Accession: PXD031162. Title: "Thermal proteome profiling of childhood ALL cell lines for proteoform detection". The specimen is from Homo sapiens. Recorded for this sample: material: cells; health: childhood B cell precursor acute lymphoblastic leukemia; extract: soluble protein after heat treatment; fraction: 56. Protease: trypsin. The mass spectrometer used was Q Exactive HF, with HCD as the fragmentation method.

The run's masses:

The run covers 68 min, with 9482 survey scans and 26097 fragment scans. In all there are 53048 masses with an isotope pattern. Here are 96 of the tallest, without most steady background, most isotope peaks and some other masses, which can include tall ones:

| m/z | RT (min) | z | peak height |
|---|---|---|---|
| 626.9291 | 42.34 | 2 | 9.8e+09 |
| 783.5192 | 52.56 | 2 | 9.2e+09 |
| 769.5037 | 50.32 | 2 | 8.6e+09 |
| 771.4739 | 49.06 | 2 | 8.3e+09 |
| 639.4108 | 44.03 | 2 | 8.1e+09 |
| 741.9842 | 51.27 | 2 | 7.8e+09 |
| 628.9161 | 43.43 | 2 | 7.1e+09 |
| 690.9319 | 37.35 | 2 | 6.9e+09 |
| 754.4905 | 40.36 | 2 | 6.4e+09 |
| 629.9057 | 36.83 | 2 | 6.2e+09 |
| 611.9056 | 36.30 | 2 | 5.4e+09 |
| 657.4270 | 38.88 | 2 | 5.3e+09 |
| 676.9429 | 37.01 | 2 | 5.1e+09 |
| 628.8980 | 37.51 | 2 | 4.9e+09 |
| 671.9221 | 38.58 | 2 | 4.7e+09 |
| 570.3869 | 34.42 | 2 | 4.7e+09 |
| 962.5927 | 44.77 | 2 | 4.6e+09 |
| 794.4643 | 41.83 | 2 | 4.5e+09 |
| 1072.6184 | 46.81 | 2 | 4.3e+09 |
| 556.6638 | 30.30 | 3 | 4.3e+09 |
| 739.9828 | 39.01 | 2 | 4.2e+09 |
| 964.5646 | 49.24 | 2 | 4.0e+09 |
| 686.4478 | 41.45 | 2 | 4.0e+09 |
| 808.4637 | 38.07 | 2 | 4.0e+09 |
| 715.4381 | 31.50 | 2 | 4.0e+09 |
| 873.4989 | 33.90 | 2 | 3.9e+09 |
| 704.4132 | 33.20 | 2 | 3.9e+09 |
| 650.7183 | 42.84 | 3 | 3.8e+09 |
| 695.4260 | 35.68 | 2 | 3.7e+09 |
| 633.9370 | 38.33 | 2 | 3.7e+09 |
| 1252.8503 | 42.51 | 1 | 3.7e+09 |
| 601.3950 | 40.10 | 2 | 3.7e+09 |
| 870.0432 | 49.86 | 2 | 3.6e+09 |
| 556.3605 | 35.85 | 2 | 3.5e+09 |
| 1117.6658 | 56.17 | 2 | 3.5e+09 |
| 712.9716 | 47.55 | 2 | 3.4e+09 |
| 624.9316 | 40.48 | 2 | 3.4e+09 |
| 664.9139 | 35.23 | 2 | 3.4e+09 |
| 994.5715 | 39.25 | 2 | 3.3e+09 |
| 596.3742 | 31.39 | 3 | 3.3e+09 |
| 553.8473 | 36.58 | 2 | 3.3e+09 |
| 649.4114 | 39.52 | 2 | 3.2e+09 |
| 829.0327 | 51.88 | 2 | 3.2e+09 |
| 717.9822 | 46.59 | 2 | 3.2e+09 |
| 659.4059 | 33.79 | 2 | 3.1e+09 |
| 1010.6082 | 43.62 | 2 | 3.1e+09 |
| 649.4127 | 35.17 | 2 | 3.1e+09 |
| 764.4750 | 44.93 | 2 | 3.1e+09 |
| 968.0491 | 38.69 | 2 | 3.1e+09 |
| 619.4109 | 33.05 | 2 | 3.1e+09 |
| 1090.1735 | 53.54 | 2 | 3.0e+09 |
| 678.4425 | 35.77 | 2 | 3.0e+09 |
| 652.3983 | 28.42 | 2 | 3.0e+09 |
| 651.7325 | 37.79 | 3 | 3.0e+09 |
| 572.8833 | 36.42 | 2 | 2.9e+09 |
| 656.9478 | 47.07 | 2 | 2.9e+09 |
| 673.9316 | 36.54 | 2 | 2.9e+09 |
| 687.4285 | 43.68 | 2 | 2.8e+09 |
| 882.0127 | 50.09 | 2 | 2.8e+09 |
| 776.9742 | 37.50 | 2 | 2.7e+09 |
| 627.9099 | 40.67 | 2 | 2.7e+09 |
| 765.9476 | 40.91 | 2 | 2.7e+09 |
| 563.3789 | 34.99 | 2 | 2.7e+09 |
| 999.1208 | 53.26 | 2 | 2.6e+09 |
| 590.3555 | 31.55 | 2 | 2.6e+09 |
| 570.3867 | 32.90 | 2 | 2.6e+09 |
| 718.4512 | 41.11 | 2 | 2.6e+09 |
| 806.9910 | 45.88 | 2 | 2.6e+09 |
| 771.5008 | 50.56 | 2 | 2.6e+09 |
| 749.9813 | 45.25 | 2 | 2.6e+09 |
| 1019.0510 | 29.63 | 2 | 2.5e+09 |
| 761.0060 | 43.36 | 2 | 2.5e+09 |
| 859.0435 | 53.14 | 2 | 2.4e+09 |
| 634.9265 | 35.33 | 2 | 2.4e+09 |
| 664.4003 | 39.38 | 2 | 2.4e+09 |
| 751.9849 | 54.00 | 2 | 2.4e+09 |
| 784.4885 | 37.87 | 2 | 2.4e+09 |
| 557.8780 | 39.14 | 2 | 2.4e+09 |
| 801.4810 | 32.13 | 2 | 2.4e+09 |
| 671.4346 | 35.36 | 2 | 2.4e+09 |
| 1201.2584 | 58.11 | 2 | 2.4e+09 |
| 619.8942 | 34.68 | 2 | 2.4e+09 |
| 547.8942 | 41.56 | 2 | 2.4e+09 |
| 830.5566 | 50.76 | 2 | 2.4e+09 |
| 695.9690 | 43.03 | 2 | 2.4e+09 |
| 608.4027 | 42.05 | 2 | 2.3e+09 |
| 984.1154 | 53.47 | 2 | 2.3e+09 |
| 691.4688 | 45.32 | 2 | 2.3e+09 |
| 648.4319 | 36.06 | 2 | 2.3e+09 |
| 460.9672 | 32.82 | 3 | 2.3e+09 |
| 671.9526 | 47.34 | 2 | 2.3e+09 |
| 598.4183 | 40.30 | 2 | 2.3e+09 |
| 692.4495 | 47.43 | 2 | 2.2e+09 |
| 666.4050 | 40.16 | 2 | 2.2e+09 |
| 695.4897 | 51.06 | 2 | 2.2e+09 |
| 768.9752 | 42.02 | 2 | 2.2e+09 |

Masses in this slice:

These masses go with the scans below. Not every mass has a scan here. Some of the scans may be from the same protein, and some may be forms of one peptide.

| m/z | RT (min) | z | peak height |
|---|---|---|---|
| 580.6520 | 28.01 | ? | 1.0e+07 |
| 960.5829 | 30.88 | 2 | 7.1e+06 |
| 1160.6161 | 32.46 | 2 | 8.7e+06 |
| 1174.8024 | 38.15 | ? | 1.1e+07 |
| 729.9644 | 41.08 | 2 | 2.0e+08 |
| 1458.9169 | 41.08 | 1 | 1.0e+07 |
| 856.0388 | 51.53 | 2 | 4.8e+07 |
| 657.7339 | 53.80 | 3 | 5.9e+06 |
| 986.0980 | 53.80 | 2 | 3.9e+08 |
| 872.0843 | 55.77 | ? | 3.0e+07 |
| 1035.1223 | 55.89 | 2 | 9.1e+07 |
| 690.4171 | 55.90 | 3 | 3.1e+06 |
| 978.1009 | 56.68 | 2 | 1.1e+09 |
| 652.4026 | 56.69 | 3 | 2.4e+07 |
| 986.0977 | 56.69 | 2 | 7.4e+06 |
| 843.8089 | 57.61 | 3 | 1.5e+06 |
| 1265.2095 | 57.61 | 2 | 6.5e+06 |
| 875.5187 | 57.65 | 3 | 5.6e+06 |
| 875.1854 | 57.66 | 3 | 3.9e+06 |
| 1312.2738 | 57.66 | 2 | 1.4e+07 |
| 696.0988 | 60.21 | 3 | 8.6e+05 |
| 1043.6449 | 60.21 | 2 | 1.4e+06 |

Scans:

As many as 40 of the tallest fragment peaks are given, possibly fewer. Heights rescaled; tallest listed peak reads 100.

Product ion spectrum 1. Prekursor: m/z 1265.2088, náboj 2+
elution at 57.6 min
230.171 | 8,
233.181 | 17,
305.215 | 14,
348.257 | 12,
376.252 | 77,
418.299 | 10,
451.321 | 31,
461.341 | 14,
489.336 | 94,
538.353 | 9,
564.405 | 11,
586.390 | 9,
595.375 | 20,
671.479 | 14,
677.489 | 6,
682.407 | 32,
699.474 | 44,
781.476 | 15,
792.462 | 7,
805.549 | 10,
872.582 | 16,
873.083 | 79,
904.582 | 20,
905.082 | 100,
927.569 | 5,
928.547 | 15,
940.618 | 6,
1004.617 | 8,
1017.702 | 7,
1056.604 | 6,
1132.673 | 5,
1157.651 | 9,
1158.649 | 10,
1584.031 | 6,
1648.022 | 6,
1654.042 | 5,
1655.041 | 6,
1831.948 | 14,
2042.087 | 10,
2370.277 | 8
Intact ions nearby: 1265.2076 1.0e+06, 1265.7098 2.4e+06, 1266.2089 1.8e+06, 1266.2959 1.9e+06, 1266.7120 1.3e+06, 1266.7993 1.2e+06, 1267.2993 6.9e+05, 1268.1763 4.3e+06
Rank 1: [TMTpro]-ALPLPMAC[Carbamidomethyl]TLTQFVSGSK[TMTpro] [0.99]
Fragment assignments: b2 (489.336), b1 (376.252), b4 (699.474), y4 (682.407), y1 (451.321), y3 (595.375), y5 (781.476), y6 (928.547), tag ion (305.215), a4 (671.479), a2 (461.341), a1 (348.257), y8 M+1 (1158.649), y8 (1157.651), y2 (538.353), b3 (586.390), y7 (1056.604), b6 (927.569)

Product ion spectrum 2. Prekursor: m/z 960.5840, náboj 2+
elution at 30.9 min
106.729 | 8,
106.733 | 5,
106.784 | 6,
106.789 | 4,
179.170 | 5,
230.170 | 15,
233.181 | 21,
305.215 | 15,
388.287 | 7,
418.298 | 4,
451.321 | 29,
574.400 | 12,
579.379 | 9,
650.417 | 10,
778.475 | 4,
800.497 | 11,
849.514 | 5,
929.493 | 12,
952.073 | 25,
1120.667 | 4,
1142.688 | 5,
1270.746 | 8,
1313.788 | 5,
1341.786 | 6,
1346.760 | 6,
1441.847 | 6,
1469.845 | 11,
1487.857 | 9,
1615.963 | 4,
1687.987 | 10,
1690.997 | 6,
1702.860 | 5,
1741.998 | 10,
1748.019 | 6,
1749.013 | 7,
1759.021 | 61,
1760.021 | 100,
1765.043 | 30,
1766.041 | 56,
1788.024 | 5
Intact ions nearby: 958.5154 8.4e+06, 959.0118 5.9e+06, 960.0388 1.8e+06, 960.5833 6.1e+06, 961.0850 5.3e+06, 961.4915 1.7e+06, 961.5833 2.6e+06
Rank 1: [TMTpro]-LRPESALAQAQK[TMTpro] [0.99]
Fragment assignments: y1 (451.321), precursor-NH3 2+ (952.073), tag ion (305.215), b2 (574.400), b4 (800.497), b11 (1469.845), y3 (650.417), y2 (579.379), b9 (1270.746), y10 (1346.760), a11 (1441.847), b10 (1341.786), a10 (1313.788), y5 (849.514), b8 (1142.688), y4 (778.475), b1 (418.298), y8 (1120.667)

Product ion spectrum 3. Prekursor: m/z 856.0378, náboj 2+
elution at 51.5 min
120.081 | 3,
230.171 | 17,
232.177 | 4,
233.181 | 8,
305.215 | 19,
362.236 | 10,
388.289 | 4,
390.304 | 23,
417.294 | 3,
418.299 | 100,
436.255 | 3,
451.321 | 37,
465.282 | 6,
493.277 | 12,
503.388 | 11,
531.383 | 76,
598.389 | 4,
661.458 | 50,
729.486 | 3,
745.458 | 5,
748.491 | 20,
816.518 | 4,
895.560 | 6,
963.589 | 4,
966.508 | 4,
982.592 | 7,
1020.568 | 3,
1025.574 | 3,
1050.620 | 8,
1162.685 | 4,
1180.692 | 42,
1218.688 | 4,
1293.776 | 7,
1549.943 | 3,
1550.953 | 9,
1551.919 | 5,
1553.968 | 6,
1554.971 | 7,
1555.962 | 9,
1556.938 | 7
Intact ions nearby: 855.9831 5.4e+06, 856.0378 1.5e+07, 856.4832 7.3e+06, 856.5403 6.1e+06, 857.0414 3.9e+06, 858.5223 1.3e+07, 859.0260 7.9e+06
Rank 1: [TMTpro]-LIPTSFSPLK[TMTpro] [0.99]
Fragment assignments: b1 (418.299), b2 (531.383), y3 (661.458), y8 (1180.692), y1 (451.321), a1 (390.304), y4 (748.491), tag ion (305.215), a2 (503.388), b7 (1050.620), y6 (982.592), y9 (1293.776), y5 (895.560), b5 (816.518), b6 (963.589), y8-H2O (1162.685), b4 (729.486), immonium F (120.081)

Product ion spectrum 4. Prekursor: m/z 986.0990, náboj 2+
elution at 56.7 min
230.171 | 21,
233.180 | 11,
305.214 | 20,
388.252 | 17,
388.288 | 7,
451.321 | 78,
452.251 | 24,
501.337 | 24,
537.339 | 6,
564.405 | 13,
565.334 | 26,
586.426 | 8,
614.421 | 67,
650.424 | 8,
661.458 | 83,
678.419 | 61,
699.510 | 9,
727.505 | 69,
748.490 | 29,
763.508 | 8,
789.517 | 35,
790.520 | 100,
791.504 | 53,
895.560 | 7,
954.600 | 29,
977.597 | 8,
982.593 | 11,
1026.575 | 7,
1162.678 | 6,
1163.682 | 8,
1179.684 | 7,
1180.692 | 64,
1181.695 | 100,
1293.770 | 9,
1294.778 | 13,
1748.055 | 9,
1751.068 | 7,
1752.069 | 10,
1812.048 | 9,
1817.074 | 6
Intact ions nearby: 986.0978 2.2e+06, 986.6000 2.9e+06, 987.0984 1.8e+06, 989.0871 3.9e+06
Compared with scan 3, this peptide measures about 260.12 Da heavier. Recurring here: that scan's y1, y3, y4, y5, y6, y8 and y9. Moved by the same mass: scan 3's b1 to 678.419 (b3 here), b2 to 791.504 (b4 here).
Rank 1: [TMTpro]-M[Oxidation]LLIPTSFSPLK[TMTpro] [0.99]
Fragment assignments: y3 (661.458), y1 (451.321), b4-CH4SO (727.505), b3-CH4SO (614.421), y8 (1180.692), b3 (678.419), b4 (791.504), y4 (748.490), b2 (565.334), b2-CH4SO (501.337), b1 (452.251), tag ion (305.214), y9 M+1 (1294.778), y2 (564.405), y6 (982.593), y9 (1293.770), a3 (650.424), a4 (763.508), y5 (895.560), a2 (537.339), y8-H2O (1162.678)

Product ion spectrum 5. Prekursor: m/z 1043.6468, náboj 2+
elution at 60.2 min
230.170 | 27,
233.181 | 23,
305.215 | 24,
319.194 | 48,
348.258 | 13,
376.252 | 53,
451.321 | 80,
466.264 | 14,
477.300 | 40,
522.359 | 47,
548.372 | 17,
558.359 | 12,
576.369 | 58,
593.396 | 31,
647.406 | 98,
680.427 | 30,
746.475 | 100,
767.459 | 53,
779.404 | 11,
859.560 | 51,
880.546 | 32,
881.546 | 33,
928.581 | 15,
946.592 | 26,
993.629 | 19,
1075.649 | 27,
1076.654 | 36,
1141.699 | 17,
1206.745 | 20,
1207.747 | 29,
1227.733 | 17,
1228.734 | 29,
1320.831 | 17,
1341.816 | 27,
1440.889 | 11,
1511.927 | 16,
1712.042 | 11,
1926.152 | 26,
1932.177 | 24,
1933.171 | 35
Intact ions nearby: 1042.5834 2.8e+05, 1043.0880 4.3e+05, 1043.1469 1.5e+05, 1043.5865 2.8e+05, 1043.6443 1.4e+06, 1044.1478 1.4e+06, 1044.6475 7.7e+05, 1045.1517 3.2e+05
Rank 1: [TMTpro]-ATVAVLSFILSSAAK[TMTpro] [0.99]
Fragment assignments: b5 (746.475), b4 (647.406), y1 (451.321), b3 (576.369), y5 (767.459), b1 (376.252), b6 (859.560), y2 (522.359), b2 (477.300), y6 M+1 (881.546), y6 (880.546), y3 (593.396), y4 (680.427), b9 M+1 (1207.747), b8-H2O (1075.649), b7 (946.592), tag ion (305.215), b9 (1206.745), y7 (993.629), y9 (1227.733), a3 (548.372), b7-H2O (928.581), a1 (348.258), b3-H2O (558.359)

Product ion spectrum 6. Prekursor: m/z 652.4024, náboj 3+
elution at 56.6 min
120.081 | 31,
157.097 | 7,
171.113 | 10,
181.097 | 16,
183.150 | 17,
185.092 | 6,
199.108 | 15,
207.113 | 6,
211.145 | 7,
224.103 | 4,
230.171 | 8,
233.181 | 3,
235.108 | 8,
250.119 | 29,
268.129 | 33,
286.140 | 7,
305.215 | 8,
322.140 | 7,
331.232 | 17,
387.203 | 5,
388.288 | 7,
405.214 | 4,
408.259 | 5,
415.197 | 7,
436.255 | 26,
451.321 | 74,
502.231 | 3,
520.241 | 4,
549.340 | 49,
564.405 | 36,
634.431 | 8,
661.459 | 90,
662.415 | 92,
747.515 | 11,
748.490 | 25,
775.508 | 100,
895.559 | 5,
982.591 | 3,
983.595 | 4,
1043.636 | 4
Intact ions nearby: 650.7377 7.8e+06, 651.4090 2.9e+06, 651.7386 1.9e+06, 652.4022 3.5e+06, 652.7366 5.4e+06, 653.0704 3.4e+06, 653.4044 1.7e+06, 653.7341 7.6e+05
Relative to scan 4, the neutral mass is about 16.00 Da lighter. Shared peaks include that scan's y1, y2, y3, y4, y5 and y6. Shifted by that mass: scan 4's b1 to 436.255, b2 to 549.340, b4 to 775.508.
Rank 1: [TMTpro]-MLLIPTSFSPLK[TMTpro] [0.99]
Fragment assignments: b4 (775.508), y3 (661.459), y1 (451.321), b2 (549.340), y2 (564.405), internal-PTS-H2O (268.129), immonium F (120.081), b1 (436.255), y4 (748.490), internal-IP-CO (183.150), y3 2+ (331.232), internal-PT-H2O (181.097), internal-PT (199.108), a4 (747.515), internal-PT-CO (171.113), internal-SF (235.108), tag ion (305.215), a3 (634.431), internal-PTS (286.140), internal-IP (211.145), internal-SP-CO (157.097), internal-SFS (322.140), internal-SF-CO (207.113), internal-SP (185.092), a1 (408.259), y5 (895.559), internal-PTSFS (520.241), y6 M+1 (983.595), y6 (982.591)

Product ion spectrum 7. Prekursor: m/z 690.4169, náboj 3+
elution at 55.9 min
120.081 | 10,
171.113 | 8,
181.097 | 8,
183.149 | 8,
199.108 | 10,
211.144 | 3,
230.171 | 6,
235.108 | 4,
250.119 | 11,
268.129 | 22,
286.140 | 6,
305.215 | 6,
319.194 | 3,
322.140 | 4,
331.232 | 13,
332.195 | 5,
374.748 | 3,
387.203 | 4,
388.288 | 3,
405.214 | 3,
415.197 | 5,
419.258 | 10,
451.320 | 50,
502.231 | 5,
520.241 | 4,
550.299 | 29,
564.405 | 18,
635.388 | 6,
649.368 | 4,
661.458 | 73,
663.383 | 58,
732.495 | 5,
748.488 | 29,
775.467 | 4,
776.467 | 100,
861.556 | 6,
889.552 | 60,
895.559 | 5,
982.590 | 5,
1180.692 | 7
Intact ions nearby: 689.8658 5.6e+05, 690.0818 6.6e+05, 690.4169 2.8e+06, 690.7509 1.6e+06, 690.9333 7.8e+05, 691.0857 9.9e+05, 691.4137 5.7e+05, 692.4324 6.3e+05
Relative to scan 6, this peptide measures about 114.04 Da heavier. Shared peaks include scan 6's y1, y2, y3, y3 2+, y4, y5 and y6. Shifted by that mass: that scan's b1 to 550.299 (b2 here), b2 to 663.383 (b3 here), b4 to 889.552 (b5 here).
Rank 1: [TMTpro]-NMLLIPTSFSPLK[TMTpro] [0.99]
Fragment assignments: b4 (776.467), y3 (661.458), b5 (889.552), b3 (663.383), y1 (451.320), y4 (748.488), b2 (550.299), internal-PTS-H2O (268.129), y2 (564.405), y3 2+ (331.232), b1 (419.258), internal-PT (199.108), immonium F (120.081), internal-PT-CO (171.113), internal-IP-CO (183.149), internal-PT-H2O (181.097), y8 (1180.692), internal-PTS (286.140), a5 (861.556), a3 (635.388), tag ion (305.215), y5 (895.559), y6 (982.590), internal-SF (235.108), internal-SFS (322.140), internal-PTSFS (520.241), internal-IP (211.144), y4 2+ (374.748)

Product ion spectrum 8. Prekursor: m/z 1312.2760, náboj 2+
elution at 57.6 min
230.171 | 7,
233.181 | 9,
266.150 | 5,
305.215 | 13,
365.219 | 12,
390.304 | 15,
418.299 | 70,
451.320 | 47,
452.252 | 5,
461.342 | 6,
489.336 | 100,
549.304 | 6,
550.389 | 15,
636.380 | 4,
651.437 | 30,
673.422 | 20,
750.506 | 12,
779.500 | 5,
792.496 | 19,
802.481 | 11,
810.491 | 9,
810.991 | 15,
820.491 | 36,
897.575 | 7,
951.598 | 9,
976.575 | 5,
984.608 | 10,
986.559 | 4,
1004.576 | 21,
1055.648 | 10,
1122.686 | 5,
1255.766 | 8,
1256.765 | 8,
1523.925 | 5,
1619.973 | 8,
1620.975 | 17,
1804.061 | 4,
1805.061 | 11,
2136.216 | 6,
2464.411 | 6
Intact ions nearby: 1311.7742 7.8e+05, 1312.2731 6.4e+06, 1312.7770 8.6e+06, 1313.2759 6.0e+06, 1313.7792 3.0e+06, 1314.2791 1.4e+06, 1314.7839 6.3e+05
Rank 1: [TMTpro]-LAPSFPSPPAVSIASFVTVK[TMTpro] [0.99]
Fragment assignments: b2 (489.336), b1 (418.299), y1 (451.320), b5 (820.491), y3 (651.437), b7 (1004.576), b4 (673.422), a5 (792.496), y13 2+ M+1 (810.991), y2 (550.389), a1 (390.304), tag ion (305.215), internal-PPAV (365.219), y4 (750.506), b5-H2O (802.481), y6 (984.608), y7 (1055.648), y13 2+ (810.491), y13 (1619.973), y9 M+1 (1256.765), y9 (1255.766), y5 (897.575), internal-PSPPAV (549.304), a2 (461.342), internal-PPA (266.150), internal-PPAVS (452.252), a7 (976.575), b7-H2O (986.559), y15 (1804.061)

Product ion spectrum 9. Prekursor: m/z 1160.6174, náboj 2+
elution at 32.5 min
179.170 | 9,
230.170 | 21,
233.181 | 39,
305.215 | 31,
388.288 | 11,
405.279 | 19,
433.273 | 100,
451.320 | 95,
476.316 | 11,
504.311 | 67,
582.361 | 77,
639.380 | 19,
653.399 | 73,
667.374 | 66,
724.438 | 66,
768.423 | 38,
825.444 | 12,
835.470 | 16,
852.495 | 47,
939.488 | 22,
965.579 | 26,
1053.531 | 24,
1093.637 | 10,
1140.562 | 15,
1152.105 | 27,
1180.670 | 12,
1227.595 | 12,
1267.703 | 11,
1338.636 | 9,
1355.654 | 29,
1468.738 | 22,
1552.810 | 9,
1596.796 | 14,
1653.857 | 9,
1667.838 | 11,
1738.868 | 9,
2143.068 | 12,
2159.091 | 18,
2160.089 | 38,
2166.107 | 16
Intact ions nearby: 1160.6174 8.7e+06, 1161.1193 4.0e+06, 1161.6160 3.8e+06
Rank 1: [TMTpro]-QAYTGNNSSQIQAAMK[TMTpro] [0.99]
Fragment assignments: b1 (433.273), y1 (451.320), y2 (582.361), y3 (653.399), b2 (504.311), b3 (667.374), y4 (724.438), y5 (852.495), b4 (768.423), tag ion (305.215), b10 (1355.654), precursor-NH3 2+ (1152.105), y6 (965.579), b7 (1053.531), b6 (939.488), b11 (1468.738), a3 (639.380), a1 (405.279), y5-NH3 (835.470), b8 (1140.562), b12 (1596.796), b5 (825.444), b9 (1227.595), y8 (1180.670), y9 (1267.703), a2 (476.316), b13 (1667.838), y7 (1093.637), b14 (1738.868), y13 (1653.857), y12 (1552.810), b10-NH3 (1338.636)

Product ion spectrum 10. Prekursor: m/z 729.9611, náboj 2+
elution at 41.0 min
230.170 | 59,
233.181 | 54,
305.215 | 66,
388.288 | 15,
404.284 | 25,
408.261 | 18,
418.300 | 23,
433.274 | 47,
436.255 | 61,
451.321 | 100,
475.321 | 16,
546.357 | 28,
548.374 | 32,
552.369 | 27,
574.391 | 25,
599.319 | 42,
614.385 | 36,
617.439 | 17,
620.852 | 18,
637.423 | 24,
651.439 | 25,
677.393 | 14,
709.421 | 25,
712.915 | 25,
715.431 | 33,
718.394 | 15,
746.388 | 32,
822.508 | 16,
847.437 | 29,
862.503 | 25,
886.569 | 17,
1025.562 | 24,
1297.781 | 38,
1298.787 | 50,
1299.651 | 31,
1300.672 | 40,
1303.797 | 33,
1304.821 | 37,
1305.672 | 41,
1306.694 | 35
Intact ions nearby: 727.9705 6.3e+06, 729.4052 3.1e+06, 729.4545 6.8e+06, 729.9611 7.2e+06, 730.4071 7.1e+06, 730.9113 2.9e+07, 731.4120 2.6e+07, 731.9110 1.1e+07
Rank 1: [TMTpro]-QLYLSVK[TMTpro] [0.95]
Fragment assignments: y1 (451.321), tag ion (305.215), b1 (433.274), b2 (546.357), b3 (709.421), y3 (637.423), b4 (822.508)

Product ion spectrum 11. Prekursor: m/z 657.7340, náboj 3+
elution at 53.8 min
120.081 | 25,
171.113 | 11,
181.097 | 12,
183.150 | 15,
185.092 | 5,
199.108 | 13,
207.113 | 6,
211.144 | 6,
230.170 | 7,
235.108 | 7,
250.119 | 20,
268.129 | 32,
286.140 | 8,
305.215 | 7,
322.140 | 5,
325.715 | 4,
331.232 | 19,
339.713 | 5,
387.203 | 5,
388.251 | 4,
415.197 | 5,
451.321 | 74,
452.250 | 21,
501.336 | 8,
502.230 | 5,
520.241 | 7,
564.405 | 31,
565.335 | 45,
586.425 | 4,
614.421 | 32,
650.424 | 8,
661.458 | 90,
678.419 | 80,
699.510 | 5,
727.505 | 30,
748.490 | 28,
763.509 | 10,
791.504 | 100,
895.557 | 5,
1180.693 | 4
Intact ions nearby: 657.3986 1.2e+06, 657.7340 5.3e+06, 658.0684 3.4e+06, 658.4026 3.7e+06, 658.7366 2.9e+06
Same neutral mass as scan 4, at another charge, but 3 min earlier. The peaks in common include that scan's b3, b4, y1, y2, y3, y4, y5 and y8.
Rank 1: [TMTpro]-M[Oxidation]LLIPTSFSPLK[TMTpro] [0.99]
Fragment assignments: b4 (791.504), y3 (661.458), b3 (678.419), y1 (451.321), b2 (565.335), internal-PTS-H2O (268.129), b3-CH4SO (614.421), y2 (564.405), b4-CH4SO (727.505), y4 (748.490), immonium F (120.081), b1 (452.250), y3 2+ (331.232), internal-IP-CO (183.150), internal-PT (199.108), internal-PT-H2O (181.097), internal-PT-CO (171.113), a4 (763.509), a3 (650.424), internal-PTS (286.140), b2-CH4SO (501.336), tag ion (305.215), internal-SF (235.108), internal-PTSFS (520.241), internal-SF-CO (207.113), internal-IP (211.144), internal-SFS (322.140), internal-SP (185.092), y5 (895.557), y8 (1180.693)

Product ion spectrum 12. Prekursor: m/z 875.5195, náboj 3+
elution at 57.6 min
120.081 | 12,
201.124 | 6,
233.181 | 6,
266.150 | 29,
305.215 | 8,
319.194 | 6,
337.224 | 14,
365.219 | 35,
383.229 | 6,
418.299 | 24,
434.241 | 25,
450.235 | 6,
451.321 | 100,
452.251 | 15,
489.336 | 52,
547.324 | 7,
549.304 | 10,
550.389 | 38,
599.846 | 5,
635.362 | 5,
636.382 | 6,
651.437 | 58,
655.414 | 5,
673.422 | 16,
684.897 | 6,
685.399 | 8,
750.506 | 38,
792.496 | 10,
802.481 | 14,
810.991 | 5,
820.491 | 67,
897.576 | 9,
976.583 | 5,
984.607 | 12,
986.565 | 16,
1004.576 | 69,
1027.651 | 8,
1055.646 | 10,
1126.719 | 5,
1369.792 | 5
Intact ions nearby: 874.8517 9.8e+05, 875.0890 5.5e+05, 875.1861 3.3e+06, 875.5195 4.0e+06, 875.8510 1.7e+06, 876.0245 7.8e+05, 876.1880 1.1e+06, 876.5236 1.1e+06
Rank 1: [TMTpro]-LAPSFPSPPAVSIASFVTVK[TMTpro] picked at isotope +1 [0.99]
Fragment assignments: y1 (451.321), b7 (1004.576), b5 (820.491), y3 (651.437), b2 (489.336), y2 (550.389), y4 (750.506), internal-PPAV (365.219), internal-PPA (266.150), b1 (418.299), b7-H2O (986.565), b4 (673.422), internal-PPAVS (452.251), b5-H2O (802.481), y6 (984.607), immonium F (120.081), a5 (792.496), y7 (1055.646), internal-PSPPAV (549.304), y5 (897.576), tag ion (305.215), internal-SI (201.124), internal-PSPPA (450.235), b4-H2O (655.414), a7 (976.583)

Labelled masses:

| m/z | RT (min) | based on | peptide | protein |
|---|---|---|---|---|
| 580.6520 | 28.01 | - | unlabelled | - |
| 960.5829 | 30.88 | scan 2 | [TMTpro]-LRPESALAQAQK[TMTpro] | TOMM70 |
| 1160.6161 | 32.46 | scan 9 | [TMTpro]-QAYTGNNSSQIQAAMK[TMTpro] | TOMM70 |
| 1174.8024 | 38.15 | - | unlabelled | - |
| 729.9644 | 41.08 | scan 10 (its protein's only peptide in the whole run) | [TMTpro]-QLYLSVK[TMTpro] | EHMT2 (rests on one peptide) |
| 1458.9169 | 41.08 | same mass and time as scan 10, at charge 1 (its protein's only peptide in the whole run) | [TMTpro]-QLYLSVK[TMTpro] | EHMT2 (rests on one peptide) |
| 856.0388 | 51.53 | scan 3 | [TMTpro]-LIPTSFSPLK[TMTpro] | NIPSNAP3A |
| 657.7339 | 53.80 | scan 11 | [TMTpro]-M[Oxidation]LLIPTSFSPLK[TMTpro] | NIPSNAP3A |
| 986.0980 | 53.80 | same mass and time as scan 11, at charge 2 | [TMTpro]-M[Oxidation]LLIPTSFSPLK[TMTpro] | NIPSNAP3A |
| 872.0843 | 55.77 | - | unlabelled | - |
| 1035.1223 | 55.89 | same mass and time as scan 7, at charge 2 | [TMTpro]-NMLLIPTSFSPLK[TMTpro] | NIPSNAP3A |
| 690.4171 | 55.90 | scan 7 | [TMTpro]-NMLLIPTSFSPLK[TMTpro] | NIPSNAP3A |
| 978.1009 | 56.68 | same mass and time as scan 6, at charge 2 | [TMTpro]-MLLIPTSFSPLK[TMTpro] | NIPSNAP3A |
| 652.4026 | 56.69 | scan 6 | [TMTpro]-MLLIPTSFSPLK[TMTpro] | NIPSNAP3A |
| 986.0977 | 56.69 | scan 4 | [TMTpro]-M[Oxidation]LLIPTSFSPLK[TMTpro] | NIPSNAP3A |
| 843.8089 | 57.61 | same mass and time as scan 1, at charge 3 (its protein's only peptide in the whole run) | [TMTpro]-ALPLPMAC[Carbamidomethyl]TLTQFVSGSK[TMTpro] | ATF7IP (rests on one peptide) |
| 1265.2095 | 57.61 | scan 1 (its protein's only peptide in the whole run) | [TMTpro]-ALPLPMAC[Carbamidomethyl]TLTQFVSGSK[TMTpro] | ATF7IP (rests on one peptide) |
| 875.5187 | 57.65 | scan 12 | [TMTpro]-LAPSFPSPPAVSIASFVTVK[TMTpro] picked at isotope +1 | POGZ |
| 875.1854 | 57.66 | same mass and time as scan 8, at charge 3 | [TMTpro]-LAPSFPSPPAVSIASFVTVK[TMTpro] | POGZ |
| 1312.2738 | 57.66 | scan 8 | [TMTpro]-LAPSFPSPPAVSIASFVTVK[TMTpro] | POGZ |
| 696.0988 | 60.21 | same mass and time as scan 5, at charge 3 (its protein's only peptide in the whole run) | [TMTpro]-ATVAVLSFILSSAAK[TMTpro] | COMMD4 (rests on one peptide) |
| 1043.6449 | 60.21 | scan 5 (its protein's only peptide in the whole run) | [TMTpro]-ATVAVLSFILSSAAK[TMTpro] | COMMD4 (rests on one peptide) |

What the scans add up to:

- Scans 2 and 9: 2 peptides of Mitochondrial import receptor subunit TOM70 (TOMM70, O94826). These scans cover residues 430-441 and 448-463 of its 608 residues.
- Scans 3, 4, 6, 7 and 11: 3 peptides of Protein NipSnap homolog 3A (NIPSNAP3A, Q9UFN0). These scans cover residues 235-247 of its 247 residues.